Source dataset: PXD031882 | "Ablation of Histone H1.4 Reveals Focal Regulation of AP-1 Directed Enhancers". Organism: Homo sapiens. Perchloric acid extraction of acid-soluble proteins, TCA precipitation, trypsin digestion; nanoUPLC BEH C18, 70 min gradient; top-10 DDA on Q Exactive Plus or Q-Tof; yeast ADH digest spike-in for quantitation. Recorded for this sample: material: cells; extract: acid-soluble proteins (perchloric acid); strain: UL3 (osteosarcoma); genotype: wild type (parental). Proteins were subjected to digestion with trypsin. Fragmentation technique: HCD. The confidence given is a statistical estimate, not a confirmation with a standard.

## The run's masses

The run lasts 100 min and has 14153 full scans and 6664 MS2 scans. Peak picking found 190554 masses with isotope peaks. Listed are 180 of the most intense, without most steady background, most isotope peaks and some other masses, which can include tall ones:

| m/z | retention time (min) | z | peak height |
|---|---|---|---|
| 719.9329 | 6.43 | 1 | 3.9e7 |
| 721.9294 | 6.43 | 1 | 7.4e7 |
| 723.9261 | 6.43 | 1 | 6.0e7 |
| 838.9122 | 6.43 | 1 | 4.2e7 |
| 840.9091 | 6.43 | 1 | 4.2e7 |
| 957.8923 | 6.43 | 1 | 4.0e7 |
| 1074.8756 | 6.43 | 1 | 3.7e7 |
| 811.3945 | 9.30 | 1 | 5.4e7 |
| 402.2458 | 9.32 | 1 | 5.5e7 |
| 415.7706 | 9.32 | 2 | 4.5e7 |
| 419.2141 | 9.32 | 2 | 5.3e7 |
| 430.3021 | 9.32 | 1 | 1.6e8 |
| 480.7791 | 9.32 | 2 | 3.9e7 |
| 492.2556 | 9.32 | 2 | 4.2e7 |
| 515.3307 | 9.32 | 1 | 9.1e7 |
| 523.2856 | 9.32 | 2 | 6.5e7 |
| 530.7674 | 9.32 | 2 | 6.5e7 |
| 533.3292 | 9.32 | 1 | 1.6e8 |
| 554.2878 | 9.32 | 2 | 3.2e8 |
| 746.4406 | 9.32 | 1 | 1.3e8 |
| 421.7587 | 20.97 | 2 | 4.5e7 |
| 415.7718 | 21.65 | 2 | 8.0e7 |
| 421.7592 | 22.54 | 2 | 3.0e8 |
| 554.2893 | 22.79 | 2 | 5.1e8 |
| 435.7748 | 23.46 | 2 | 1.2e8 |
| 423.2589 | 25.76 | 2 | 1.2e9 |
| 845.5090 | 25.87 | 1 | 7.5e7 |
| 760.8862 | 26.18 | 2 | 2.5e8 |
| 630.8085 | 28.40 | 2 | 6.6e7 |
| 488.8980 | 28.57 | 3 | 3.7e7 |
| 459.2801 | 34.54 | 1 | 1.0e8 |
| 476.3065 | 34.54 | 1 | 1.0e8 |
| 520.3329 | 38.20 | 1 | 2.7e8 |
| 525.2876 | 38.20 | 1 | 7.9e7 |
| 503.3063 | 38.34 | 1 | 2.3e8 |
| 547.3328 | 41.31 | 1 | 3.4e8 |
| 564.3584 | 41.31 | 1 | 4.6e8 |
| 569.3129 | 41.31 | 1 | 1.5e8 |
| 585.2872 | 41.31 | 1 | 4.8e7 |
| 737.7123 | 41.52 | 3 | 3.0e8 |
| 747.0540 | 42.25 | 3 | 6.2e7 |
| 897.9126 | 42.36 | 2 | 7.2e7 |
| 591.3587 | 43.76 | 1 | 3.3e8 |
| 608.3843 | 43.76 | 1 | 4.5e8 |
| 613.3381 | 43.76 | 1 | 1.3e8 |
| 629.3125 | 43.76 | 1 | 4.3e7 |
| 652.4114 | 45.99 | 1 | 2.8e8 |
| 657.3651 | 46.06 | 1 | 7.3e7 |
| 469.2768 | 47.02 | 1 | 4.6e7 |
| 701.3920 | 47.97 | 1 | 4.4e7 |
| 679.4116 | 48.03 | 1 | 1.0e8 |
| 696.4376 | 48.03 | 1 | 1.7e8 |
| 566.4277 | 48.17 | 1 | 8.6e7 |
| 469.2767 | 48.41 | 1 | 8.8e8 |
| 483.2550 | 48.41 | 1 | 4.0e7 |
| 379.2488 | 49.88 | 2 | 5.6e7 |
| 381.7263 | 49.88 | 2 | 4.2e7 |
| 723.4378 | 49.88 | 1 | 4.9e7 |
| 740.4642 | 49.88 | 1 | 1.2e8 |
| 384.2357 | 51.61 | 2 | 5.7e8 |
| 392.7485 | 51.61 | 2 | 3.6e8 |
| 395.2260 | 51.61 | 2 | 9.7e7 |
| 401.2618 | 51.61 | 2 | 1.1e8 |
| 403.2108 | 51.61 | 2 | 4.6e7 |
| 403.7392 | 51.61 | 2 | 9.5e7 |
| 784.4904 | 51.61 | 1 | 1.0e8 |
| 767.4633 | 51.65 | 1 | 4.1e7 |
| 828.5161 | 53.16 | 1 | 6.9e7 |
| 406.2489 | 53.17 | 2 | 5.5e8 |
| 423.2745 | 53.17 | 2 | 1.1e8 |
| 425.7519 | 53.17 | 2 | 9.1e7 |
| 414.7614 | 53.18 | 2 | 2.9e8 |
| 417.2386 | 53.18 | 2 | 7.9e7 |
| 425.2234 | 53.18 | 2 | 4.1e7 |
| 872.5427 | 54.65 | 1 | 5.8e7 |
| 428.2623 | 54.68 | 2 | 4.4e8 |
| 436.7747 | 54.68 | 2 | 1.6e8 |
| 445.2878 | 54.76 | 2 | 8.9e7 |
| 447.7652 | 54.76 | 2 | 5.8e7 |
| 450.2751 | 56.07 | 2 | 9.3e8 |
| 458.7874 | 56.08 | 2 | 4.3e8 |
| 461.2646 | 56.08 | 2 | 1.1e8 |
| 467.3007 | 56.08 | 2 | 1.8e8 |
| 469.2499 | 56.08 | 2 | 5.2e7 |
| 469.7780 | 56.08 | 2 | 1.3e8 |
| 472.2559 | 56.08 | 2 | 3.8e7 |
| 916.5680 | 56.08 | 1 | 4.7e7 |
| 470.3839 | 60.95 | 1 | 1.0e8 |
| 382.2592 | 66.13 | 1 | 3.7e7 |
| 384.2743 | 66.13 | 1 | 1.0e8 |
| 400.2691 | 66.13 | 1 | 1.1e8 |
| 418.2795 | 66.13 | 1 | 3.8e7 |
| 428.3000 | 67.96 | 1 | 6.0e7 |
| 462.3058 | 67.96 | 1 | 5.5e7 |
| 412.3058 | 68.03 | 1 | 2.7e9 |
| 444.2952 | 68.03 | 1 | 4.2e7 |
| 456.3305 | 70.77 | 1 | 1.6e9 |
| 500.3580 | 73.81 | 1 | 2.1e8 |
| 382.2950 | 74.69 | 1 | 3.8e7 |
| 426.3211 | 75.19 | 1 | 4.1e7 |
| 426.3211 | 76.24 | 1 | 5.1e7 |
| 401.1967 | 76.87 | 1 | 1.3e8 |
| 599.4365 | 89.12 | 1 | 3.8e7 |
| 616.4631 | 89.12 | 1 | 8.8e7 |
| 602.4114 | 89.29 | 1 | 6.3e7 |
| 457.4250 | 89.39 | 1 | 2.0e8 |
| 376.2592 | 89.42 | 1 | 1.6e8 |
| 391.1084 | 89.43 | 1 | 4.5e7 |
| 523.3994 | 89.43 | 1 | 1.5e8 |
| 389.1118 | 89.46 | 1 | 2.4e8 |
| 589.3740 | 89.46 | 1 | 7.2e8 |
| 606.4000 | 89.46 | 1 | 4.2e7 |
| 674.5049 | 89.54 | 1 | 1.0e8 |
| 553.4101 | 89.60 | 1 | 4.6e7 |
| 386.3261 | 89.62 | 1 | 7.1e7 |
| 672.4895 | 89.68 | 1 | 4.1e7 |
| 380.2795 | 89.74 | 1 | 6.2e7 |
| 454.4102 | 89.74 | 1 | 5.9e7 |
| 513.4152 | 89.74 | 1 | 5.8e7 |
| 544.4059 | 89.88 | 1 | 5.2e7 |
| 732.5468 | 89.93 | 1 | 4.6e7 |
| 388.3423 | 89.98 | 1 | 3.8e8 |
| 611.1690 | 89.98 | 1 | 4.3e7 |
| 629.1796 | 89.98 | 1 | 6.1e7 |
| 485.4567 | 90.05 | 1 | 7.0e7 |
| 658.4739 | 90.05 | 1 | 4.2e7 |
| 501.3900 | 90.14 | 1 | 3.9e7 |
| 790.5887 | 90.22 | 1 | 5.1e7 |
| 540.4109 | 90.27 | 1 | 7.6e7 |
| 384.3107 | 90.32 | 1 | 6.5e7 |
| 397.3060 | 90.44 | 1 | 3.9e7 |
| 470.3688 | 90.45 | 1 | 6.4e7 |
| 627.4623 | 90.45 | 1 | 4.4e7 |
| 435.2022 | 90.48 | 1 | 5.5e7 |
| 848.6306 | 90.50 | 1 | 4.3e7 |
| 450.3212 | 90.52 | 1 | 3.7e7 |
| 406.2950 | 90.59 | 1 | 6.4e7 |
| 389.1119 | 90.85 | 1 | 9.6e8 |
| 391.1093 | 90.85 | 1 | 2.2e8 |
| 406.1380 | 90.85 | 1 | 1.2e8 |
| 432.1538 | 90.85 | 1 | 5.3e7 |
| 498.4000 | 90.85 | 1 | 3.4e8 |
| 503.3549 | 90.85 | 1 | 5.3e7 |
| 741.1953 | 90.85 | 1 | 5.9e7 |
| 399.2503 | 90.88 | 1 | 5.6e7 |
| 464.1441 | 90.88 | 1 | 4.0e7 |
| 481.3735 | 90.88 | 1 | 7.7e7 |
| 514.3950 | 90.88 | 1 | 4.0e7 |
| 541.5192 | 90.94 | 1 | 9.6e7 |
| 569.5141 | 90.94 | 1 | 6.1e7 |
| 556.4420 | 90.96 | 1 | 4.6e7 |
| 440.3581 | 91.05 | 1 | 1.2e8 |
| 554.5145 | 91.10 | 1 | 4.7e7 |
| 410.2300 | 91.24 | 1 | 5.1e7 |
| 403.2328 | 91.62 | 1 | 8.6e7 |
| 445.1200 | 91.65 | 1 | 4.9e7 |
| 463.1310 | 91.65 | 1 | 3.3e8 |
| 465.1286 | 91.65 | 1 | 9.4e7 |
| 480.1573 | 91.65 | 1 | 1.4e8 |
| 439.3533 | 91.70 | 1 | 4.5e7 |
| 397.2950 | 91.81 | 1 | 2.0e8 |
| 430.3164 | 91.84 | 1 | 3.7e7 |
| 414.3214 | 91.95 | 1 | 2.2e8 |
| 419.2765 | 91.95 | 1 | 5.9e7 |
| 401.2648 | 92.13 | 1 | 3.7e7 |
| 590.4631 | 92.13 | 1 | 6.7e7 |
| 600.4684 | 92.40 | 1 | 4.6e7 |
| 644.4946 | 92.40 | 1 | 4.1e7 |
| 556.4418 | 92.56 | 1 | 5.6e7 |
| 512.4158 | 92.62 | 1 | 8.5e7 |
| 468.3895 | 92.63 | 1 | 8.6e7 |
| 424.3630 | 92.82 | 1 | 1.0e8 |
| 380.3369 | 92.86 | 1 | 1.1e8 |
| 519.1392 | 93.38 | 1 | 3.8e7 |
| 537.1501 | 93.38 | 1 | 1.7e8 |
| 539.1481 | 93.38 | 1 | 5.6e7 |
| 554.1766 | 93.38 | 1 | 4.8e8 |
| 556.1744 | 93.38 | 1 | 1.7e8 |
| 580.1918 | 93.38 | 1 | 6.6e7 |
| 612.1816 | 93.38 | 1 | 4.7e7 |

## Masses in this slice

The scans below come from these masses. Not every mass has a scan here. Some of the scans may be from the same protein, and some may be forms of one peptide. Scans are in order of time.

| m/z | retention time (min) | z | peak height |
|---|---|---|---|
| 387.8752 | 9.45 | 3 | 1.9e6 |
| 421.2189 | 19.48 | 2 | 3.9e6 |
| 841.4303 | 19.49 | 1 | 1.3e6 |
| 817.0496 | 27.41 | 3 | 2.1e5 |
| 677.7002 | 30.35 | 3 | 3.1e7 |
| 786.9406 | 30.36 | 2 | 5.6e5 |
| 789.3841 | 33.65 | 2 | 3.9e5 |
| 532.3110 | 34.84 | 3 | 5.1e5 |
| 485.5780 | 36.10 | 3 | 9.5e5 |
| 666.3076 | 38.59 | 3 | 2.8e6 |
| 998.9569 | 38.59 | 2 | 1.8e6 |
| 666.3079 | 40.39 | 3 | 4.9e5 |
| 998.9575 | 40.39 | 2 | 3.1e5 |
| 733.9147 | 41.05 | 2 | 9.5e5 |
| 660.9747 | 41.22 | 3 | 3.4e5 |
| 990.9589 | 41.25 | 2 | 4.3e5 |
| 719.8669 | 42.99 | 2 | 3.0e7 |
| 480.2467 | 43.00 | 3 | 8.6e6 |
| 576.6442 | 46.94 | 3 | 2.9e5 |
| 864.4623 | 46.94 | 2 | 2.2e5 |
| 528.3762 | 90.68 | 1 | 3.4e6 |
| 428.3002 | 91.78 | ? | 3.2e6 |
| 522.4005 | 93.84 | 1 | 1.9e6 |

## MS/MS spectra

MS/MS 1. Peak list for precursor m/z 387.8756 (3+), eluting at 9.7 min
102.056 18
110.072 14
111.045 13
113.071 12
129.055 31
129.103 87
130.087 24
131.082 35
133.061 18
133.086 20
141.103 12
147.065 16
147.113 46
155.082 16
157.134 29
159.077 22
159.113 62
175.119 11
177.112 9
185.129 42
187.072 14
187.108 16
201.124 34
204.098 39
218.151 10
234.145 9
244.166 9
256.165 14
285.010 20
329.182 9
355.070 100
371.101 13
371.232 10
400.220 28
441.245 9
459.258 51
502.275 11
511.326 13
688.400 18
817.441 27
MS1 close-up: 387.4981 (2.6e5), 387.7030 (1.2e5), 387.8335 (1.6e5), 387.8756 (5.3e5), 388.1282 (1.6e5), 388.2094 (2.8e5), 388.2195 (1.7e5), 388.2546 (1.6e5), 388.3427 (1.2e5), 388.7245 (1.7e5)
Candidate sequences:
* ASSVETKPGASK | 0.99
From: Histone H1.1 (H1-1, Q02539)
Annotation:
y1-H2O: 129.103
y5: 459.258
y1: 147.113
a2: 131.082
y8-H2O²⁺: 400.220
y8: 817.441
y1-NH3: 130.087
b2: 159.077
y7: 688.400
imm E: 102.056
y10²⁺: 502.275
y2: 234.145
y5-H2O: 441.245

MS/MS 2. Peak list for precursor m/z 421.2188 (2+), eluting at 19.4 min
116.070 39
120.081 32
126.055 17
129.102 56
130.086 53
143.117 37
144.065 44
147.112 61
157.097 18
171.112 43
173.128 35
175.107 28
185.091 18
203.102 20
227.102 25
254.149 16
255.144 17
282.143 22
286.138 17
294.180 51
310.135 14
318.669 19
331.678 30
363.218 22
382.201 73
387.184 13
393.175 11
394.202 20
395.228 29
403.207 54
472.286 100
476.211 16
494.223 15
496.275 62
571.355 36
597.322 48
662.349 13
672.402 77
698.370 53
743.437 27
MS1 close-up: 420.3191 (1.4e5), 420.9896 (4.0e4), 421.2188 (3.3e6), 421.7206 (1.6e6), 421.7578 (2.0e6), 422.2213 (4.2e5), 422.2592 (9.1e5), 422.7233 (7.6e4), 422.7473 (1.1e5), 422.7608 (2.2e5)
Candidate sequences:
* [+42.0106]-TTTTTFK | 0.99
From: Jupiter microtubule associated homolog 1 (JPT1, Q9UK76)
Annotation:
y4: 496.275
y1: 147.112
y1-H2O: 129.102
y6: 698.370
y1-NH3: 130.086
y2: 294.180
y5: 597.322
b1: 144.065
a1: 116.070
imm F: 120.081
y3: 395.228
b2-H2O: 227.102
Likely interfering peptide: VATVSLPR (2+, m/z 421.76): b2 171.112, y4 472.286, y5 571.355, y6 672.402, y7 743.437

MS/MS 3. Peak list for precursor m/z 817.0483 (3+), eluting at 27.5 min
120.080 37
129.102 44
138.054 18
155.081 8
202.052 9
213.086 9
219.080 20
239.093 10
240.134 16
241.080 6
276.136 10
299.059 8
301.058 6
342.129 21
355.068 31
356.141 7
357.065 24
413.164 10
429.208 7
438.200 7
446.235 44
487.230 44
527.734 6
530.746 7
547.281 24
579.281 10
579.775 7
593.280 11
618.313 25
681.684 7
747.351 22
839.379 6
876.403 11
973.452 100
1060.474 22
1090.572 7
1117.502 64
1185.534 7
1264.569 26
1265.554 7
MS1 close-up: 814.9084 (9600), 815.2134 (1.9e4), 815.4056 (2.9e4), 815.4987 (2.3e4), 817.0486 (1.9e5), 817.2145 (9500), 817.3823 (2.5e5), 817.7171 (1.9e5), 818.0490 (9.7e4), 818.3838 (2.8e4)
Candidate sequences:
* AM[+15.9949]KPPGGESSNLFGSPEEATPSSR | 0.90
From: Jupiter microtubule associated homolog 2 (JPT2, Q9H910)
Annotation:
y9: 973.452
y11: 1117.502
y4: 446.235
y9²⁺: 487.230
imm F: 120.080
y12: 1264.569
y6: 618.313
y5: 547.281
y7: 747.351
y10: 1060.474
b2: 219.080
b12²⁺: 593.280
y8: 876.403
internal-M[+15.9949]K: 276.136
b2-CH4SO: 155.081
y4-NH3: 429.208
internal-PEE: 356.141
y10²⁺: 530.746
b12: 1185.534
b11-H2O²⁺: 527.734

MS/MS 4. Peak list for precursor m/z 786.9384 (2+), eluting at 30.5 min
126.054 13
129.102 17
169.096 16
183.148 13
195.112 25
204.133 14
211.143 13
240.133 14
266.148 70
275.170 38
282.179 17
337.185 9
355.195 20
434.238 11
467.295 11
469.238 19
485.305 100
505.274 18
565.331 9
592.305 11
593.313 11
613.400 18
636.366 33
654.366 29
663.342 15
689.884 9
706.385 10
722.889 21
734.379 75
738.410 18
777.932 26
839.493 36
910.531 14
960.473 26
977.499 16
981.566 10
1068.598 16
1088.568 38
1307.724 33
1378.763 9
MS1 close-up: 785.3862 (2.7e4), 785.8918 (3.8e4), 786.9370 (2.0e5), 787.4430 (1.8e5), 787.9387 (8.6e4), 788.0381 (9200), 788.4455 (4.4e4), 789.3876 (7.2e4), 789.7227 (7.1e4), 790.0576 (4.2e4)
Candidate sequences:
* PPAPAASAAPEKPLAGK | 0.99
From: Histone H1.1 (H1-1, Q02539)
Annotation:
y5: 485.305
b9: 734.379
b3: 266.148
b12: 1088.568
y3: 275.170
y8: 839.493
internal-PEKPLA: 636.366
y14: 1307.724
y14²⁺: 654.366
parent-H2O²⁺: 777.932
b11: 960.473
b2: 195.112
internal-PEK: 355.195
internal-PAASAA: 469.238
y16²⁺: 738.410
y6: 613.400
b6: 505.274
y1-H2O: 129.102
internal-PLA: 282.179
y11: 1068.598
internal-PA: 169.096
b8: 663.342
y9: 910.531
y2: 204.133
internal-APA: 240.133
internal-PL-CO: 183.148
internal-PL: 211.143
b5: 434.238
b13²⁺: 593.313
b7: 592.305
a9: 706.385
y10: 981.566
internal-PAPA: 337.185
internal-PEKPL: 565.331
y15²⁺: 689.884
y15: 1378.763

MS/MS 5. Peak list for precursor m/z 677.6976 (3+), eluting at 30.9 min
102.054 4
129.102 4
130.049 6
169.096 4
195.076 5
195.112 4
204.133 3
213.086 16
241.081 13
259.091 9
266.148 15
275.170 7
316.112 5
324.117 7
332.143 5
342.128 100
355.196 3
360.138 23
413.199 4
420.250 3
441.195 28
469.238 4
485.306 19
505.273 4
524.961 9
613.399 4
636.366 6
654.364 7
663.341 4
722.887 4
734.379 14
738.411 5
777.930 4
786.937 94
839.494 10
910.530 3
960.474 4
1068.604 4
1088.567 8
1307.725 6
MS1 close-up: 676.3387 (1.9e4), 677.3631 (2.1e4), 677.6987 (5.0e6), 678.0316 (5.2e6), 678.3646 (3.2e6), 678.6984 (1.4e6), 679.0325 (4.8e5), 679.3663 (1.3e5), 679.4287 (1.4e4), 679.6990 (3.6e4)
Against scan 4, the neutral mass is about 458.21 Da heavier. The two peak together, so the shorter may have broken off the longer in the ion source. Shared peaks include that scan's y5, y6, y8, y9, y11, y14, y14²⁺ and y16²⁺.
Candidate sequences:
* [+42.0106]-SETVPPAPAASAAPEKPLAGK | 0.99
From: Histone H1.1 (H1-1, Q02539)
Annotation:
b3-H2O: 342.128
y17²⁺: 786.937
b4-H2O: 441.195
b3: 360.138
y5: 485.306
internal-PPA: 266.148
b2-H2O: 241.081
y8: 839.494
b2: 259.091
y14²⁺: 654.364
y3: 275.170
b1: 130.049
y14: 1307.725
internal-PEKPLA: 636.366
a3: 332.143
y16²⁺: 738.411
internal-PP: 195.112
a1: 102.054
y17-H2O²⁺: 777.930
internal-PPAPAA: 505.273
internal-PAASAA: 469.238
y11: 1068.604
internal-PA: 169.096
y6: 613.399
y1-H2O: 129.102
y8²⁺: 420.250
y9: 910.530
internal-PEK: 355.196
y2: 204.133

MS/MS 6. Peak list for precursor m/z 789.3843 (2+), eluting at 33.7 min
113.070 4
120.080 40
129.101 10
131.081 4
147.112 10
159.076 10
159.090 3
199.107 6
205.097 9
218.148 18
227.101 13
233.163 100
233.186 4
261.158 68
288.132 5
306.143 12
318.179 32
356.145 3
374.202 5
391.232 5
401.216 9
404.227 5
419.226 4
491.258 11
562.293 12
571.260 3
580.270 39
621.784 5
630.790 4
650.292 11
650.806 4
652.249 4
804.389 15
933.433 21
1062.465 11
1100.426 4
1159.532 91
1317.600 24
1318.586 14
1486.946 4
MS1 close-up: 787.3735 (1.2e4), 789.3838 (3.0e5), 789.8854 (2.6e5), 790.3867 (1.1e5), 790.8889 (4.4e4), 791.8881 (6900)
Candidate sequences:
* IFGTPEENQASWAK | 0.99
From: Jupiter microtubule associated homolog 1 (JPT1, Q9UK76)
Annotation:
a2: 233.163
y10: 1159.532
b2: 261.158
imm F: 120.080
y10²⁺: 580.270
b3: 318.179
y12: 1317.600
y8: 933.433
y2: 218.148
y7: 804.389
internal-PE: 227.101
y5: 562.293
internal-FGT: 306.143
y12-H2O²⁺: 650.292
y4: 491.258
internal-GT: 159.076
y1: 147.112
y1-H2O: 129.101
b4-H2O: 401.216
internal-FG: 205.097
internal-TP: 199.107
internal-FGT-H2O: 288.132
y11-H2O²⁺: 621.784
y3: 404.227
a4: 391.232
b4: 419.226
internal-GT-CO: 131.081
y11²⁺: 630.790
internal-PEE: 356.145
y10-H2O²⁺: 571.260
imm W: 159.090

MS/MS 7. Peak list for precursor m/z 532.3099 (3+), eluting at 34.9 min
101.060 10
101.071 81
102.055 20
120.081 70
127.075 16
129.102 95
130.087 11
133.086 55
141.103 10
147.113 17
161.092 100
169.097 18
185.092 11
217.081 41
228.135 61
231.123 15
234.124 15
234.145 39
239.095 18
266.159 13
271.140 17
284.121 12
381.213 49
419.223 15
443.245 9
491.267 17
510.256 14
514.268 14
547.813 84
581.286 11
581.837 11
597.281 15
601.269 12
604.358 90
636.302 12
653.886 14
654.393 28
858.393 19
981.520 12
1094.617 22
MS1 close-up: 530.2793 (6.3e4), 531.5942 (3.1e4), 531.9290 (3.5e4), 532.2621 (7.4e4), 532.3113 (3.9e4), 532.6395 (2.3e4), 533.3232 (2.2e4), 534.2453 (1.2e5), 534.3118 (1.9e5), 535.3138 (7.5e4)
Candidate sequences:
* KKPAGPSVSELIVQAA | 0.90
From: Histone H1.1 (H1-1, Q02539)
Annotation:
y2: 161.092
b2²⁺: 129.102
b12²⁺: 604.358
b11²⁺: 547.813
imm Q: 101.071
b11: 1094.617
imm E: 102.055
b10²⁺: 491.267
y3-H2O: 271.140
b13²⁺: 653.886
b10: 981.520
internal-SELI: 443.245

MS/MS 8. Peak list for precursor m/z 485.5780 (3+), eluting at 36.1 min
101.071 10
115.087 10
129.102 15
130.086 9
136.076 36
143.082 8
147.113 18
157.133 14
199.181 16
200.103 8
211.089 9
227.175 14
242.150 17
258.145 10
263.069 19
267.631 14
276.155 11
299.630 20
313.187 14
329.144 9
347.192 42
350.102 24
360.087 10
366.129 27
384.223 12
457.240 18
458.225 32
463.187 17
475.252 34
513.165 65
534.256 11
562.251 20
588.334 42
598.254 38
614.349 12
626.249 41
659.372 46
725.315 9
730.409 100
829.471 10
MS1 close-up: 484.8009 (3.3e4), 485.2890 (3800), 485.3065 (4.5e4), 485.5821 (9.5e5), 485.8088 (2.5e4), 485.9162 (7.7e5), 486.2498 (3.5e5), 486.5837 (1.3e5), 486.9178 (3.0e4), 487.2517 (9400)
Candidate sequences:
* YSDM[+15.9949]IVAAIQAEK | 0.99
From: Histone H1.0 (H1-0, P07305)
Annotation:
y7: 730.409
b4: 513.165
y6: 659.372
y3: 347.192
y5: 588.334
b5: 626.249
a5: 598.254
imm Y: 136.076
y4: 475.252
y4-NH3: 458.225
b3: 366.129
internal-SDM[+15.9949]: 350.102
b5-CH4SO: 562.251
internal-DM[+15.9949]: 263.069
y4-H2O: 457.240
y1: 147.113
internal-SDM[+15.9949]I: 463.187
internal-IQ: 242.150
y1-H2O: 129.102
internal-AIQ: 313.187
internal-AAIQ: 384.223
y2: 276.155
y8: 829.471
y2-H2O: 258.145
internal-AA-CO: 115.087
imm Q: 101.071
y1-NH3: 130.086
b6: 725.315
internal-QAE: 329.144
internal-QA: 200.103
internal-AA: 143.082

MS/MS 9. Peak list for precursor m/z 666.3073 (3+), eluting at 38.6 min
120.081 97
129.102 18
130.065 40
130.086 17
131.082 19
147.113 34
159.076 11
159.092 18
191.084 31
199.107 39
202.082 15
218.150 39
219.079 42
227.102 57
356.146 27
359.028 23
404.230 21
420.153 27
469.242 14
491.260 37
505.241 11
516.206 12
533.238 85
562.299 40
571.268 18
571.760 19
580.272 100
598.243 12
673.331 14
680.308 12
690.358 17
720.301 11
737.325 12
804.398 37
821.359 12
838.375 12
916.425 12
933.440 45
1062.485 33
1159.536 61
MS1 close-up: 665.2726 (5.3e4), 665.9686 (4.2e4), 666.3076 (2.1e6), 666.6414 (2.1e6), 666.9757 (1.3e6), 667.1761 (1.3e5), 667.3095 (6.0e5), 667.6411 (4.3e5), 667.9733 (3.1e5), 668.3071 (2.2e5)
Relative to scan 6, this peptide measures about 419.15 Da heavier. Recurring here: scan 6's y2, y3, y4, y5, y7, y8, y10 and y10²⁺. Moved by the same mass: that scan's b2 to 680.308 (b6 here), b3 to 737.325 (b7 here), b4 to 838.375 (b8 here).
Candidate sequences:
* M[+15.9949]ASNIFGTPEENQASWAK | 0.99
From: Jupiter microtubule associated homolog 1 (JPT1, Q9UK76)
Annotation:
y10²⁺: 580.272
imm F: 120.081
b5: 533.238
y10: 1159.536
internal-PE: 227.102
y8: 933.440
b2: 219.079
y5: 562.299
internal-TP: 199.107
y2: 218.150
y7: 804.398
y4: 491.260
y1: 147.113
y9: 1062.485
a2: 191.084
internal-PEE: 356.146
b4: 420.153
y3: 404.230
internal-AS-CO: 131.082
y10-NH3²⁺: 571.760
y1-H2O: 129.102
y10-H2O²⁺: 571.268
imm W: 159.092
y1-NH3: 130.086
y6: 690.358
internal-SN: 202.082
y6-NH3: 673.331
b5-CH4SO: 469.242
b8: 838.375
b6: 680.308
internal-PEENQ: 598.243
b5-NH3: 516.206
b7: 737.325
a5: 505.241
internal-AS: 159.076
b7-NH3: 720.301

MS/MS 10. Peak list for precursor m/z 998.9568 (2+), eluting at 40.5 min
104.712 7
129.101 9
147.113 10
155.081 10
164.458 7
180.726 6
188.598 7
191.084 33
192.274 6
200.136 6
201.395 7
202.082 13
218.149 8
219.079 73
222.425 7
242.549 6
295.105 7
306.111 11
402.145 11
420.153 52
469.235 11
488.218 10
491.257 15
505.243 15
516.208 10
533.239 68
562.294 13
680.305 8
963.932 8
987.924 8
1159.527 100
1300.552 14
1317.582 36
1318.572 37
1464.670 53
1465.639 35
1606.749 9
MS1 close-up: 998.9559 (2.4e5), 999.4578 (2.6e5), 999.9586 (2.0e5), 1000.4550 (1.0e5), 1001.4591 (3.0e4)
Same neutral mass as scan 9, at another charge, but 2 min later. The peaks in common include that scan's b4, b5, b6, y1, y2, y4, y5 and y10.
Candidate sequences:
* M[+15.9949]ASNIFGTPEENQASWAK | 0.99
From: Jupiter microtubule associated homolog 1 (JPT1, Q9UK76)
Annotation:
y10: 1159.527
b2: 219.079
b5: 533.239
y13: 1464.670
b4: 420.153
a2: 191.084
a5: 505.243
y4: 491.257
internal-SN: 202.082
y5: 562.294
b4-H2O: 402.145
b3: 306.111
b5-NH3: 516.208
y1: 147.113
b2-CH4SO: 155.081
y1-H2O: 129.101
b6: 680.305
y2: 218.149

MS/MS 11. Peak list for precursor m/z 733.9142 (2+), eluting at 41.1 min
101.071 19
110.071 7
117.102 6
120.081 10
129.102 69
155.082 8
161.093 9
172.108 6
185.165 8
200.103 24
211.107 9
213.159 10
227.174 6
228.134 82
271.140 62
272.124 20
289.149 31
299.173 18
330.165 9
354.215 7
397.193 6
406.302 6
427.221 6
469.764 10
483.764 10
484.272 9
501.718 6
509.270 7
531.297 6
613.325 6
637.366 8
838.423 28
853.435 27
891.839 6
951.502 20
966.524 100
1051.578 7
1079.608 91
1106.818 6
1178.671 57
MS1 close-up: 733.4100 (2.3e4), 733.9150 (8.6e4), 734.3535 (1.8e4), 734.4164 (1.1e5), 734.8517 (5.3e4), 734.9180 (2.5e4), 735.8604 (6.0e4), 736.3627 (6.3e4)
Against scan 7, this peptide measures about 128.09 Da lighter. Shared peaks include scan 7's y2. Moved by the same mass, divided by the ion's charge: that scan's b10 to 853.435 (b9 here), b10²⁺ to 427.221 (b9²⁺ here), b11 to 966.524 (b10 here), b11²⁺ to 483.764 (b10²⁺ here).
Candidate sequences:
* KPAGPSVSELIVQAA | 0.99
From: Histone H1.1 (H1-1, Q02539)
Annotation:
b10: 966.524
b11: 1079.608
internal-VQ: 228.134
y3-H2O: 271.140
b12: 1178.671
y3: 289.149
b9: 853.435
internal-QA: 200.103
y3-NH3: 272.124
imm Q: 101.071
internal-VQA: 299.173
internal-IV: 213.159
b10²⁺: 483.764
y2: 161.093
y5-NH3: 484.272
internal-SEL: 330.165
internal-IV-CO: 185.165
b7: 637.366
internal-GP: 155.082
internal-PAGPSV: 509.270
b4: 354.215
internal-QA-CO: 172.108
b11-H2O²⁺: 531.297
internal-LI: 227.174
b9²⁺: 427.221

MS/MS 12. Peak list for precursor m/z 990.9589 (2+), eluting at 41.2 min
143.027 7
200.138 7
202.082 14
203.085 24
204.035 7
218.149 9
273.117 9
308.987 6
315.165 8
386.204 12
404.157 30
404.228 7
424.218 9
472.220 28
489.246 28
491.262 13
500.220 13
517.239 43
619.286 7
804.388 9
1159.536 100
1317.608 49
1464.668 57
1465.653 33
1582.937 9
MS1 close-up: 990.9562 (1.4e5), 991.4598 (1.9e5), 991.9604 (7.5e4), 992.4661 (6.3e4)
Compared with scan 10, this peptide measures about 16.00 Da lighter. The peaks in common include that scan's y2, y4, y10 and y13. Shifted by that mass: scan 10's b2 to 203.085, b4 to 404.157, b5 to 517.239.
Candidate sequences:
* MASNIFGTPEENQASWAK | 0.99
From: Jupiter microtubule associated homolog 1 (JPT1, Q9UK76)
Annotation:
y10: 1159.536
y13: 1464.668
y12: 1317.608
b5: 517.239
b4: 404.157
a5: 489.246
b2: 203.085
internal-SN: 202.082
b5-NH3: 500.220
y4: 491.262
internal-ASNI: 386.204
internal-ASN: 273.117
y2: 218.149
y7: 804.388
internal-SNI: 315.165
y3: 404.228
y2-H2O: 200.138

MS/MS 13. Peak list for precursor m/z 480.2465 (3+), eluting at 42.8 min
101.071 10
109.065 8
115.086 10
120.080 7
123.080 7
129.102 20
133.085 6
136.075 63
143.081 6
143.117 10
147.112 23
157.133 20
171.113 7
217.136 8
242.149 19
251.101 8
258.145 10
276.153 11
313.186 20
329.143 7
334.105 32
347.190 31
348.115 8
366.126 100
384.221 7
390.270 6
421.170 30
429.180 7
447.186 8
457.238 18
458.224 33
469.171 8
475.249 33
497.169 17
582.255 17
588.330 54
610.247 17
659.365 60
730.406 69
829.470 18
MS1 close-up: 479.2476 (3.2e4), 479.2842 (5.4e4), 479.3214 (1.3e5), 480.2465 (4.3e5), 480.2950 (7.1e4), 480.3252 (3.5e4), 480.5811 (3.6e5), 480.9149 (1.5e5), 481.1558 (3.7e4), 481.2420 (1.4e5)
Against scan 8, this peptide measures about 15.99 Da lighter. Recurring here: that scan's y1, y2, y3, y4, y5, y6, y7 and y8. Shifted by that mass: that scan's b4 to 497.169, b5 to 610.247.
Candidate sequences:
* YSDMIVAAIQAEK | 0.99
From: Histone H1.0 (H1-0, P07305)
Annotation:
b3: 366.126
y7: 730.406
imm Y: 136.075
y6: 659.365
y5: 588.330
y4-NH3: 458.224
y4: 475.249
internal-SDM: 334.105
y3: 347.190
y1: 147.112
internal-AIQ: 313.186
y1-H2O: 129.102
internal-IQ: 242.149
y8: 829.470
y4-H2O: 457.238
b4: 497.169
a5: 582.255
b5: 610.247
y2: 276.153
y2-H2O: 258.145
internal-AA-CO: 115.086
imm Q: 101.071
internal-VA-CO: 143.117
b2: 251.101
b3-H2O: 348.115
internal-SDMI: 447.186
a4: 469.171
internal-VA: 171.113
internal-AAIQ: 384.221
internal-QAE: 329.143
internal-AA: 143.081

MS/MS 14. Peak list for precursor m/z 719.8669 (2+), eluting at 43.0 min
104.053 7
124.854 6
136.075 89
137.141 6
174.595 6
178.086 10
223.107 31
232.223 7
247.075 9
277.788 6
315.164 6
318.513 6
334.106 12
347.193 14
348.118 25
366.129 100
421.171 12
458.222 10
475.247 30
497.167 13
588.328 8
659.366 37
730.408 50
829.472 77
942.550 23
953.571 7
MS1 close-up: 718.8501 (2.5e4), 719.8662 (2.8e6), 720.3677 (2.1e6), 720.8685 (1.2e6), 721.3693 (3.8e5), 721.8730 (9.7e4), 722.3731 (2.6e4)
Same neutral mass as scan 13, at another charge and at about the same time. The peaks in common include scan 13's b3, b4, y3, y4, y5, y6, y7 and y8.
Candidate sequences:
* YSDMIVAAIQAEK | 0.99
From: Histone H1.0 (H1-0, P07305)
Annotation:
b3: 366.129
imm Y: 136.075
y8: 829.472
y7: 730.408
y6: 659.366
a2: 223.107
y4: 475.247
b3-H2O: 348.118
y9: 942.550
y3: 347.193
b4: 497.167
internal-SDM: 334.106
y4-NH3: 458.222
internal-DM: 247.075
y5: 588.328
imm M: 104.053

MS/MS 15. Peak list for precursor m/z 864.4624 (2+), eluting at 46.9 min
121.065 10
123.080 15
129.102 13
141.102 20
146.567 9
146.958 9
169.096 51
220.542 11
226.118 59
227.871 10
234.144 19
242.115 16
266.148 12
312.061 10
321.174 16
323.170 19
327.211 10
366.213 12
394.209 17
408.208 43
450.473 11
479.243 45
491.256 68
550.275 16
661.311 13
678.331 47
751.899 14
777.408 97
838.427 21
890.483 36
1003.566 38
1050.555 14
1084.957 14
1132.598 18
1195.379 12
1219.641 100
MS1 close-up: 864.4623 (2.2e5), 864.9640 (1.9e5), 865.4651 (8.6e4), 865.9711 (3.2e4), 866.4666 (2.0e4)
Candidate sequences:
* PAGPSVSELIVQAASSSK | 0.99
From: Histone H1.1 (H1-1, Q02539)
Annotation:
y12: 1219.641
y8: 777.408
b6-H2O: 491.256
b3: 226.118
b2: 169.096
y7: 678.331
y5: 479.243
y4: 408.208
y10: 1003.566
y9: 890.483
b9: 838.427
a2: 141.102
y2: 234.144
b4: 323.170
y11: 1132.598
y3: 321.174
internal-GPS: 242.115
y6: 550.275
y15²⁺: 751.899
y7-NH3: 661.311
y1-H2O: 129.102

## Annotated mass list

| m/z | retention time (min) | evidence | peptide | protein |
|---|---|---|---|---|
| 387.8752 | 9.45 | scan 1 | ASSVETKPGASK | H1-1 |
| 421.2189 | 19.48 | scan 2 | [+42.0106]-TTTTTFK | JPT1 |
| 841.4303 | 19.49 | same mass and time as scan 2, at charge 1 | [+42.0106]-TTTTTFK | JPT1 |
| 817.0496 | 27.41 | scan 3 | AM[+15.9949]KPPGGESSNLFGSPEEATPSSR | JPT2 |
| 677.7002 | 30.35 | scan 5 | [+42.0106]-SETVPPAPAASAAPEKPLAGK | H1-1 |
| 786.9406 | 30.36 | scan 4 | PPAPAASAAPEKPLAGK | H1-1 |
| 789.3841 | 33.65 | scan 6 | IFGTPEENQASWAK | JPT1 |
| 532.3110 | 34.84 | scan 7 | KKPAGPSVSELIVQAA | H1-1 |
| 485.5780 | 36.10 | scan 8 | YSDM[+15.9949]IVAAIQAEK | H1-0 |
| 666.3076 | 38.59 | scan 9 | M[+15.9949]ASNIFGTPEENQASWAK | JPT1 |
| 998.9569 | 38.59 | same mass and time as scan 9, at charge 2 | M[+15.9949]ASNIFGTPEENQASWAK | JPT1 |
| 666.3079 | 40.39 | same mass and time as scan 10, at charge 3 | M[+15.9949]ASNIFGTPEENQASWAK | JPT1 |
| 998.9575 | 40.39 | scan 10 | M[+15.9949]ASNIFGTPEENQASWAK | JPT1 |
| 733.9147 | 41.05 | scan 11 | KPAGPSVSELIVQAA | H1-1 |
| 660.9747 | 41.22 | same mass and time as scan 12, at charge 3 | MASNIFGTPEENQASWAK | JPT1 |
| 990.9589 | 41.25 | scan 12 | MASNIFGTPEENQASWAK | JPT1 |
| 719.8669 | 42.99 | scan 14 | YSDMIVAAIQAEK | H1-0 |
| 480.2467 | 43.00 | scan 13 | YSDMIVAAIQAEK | H1-0 |
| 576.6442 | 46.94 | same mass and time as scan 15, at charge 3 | PAGPSVSELIVQAASSSK | H1-1 |
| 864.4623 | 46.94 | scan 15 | PAGPSVSELIVQAASSSK | H1-1 |
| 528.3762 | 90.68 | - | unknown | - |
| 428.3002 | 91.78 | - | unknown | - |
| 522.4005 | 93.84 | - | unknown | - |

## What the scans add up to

- Scans 1, 4, 5, 7, 11 and 15: 6 peptides of Histone H1.1 (H1-1, Q02539). These scans cover residues 2-22, 36-55 and 114-125 of its 215 residues.
- Scans 2, 6, 9, 10 and 12: 3 peptides of Jupiter microtubule associated homolog 1 (JPT1, Q9UK76). These scans cover residues 2-8 and 47-64 of its 154 residues.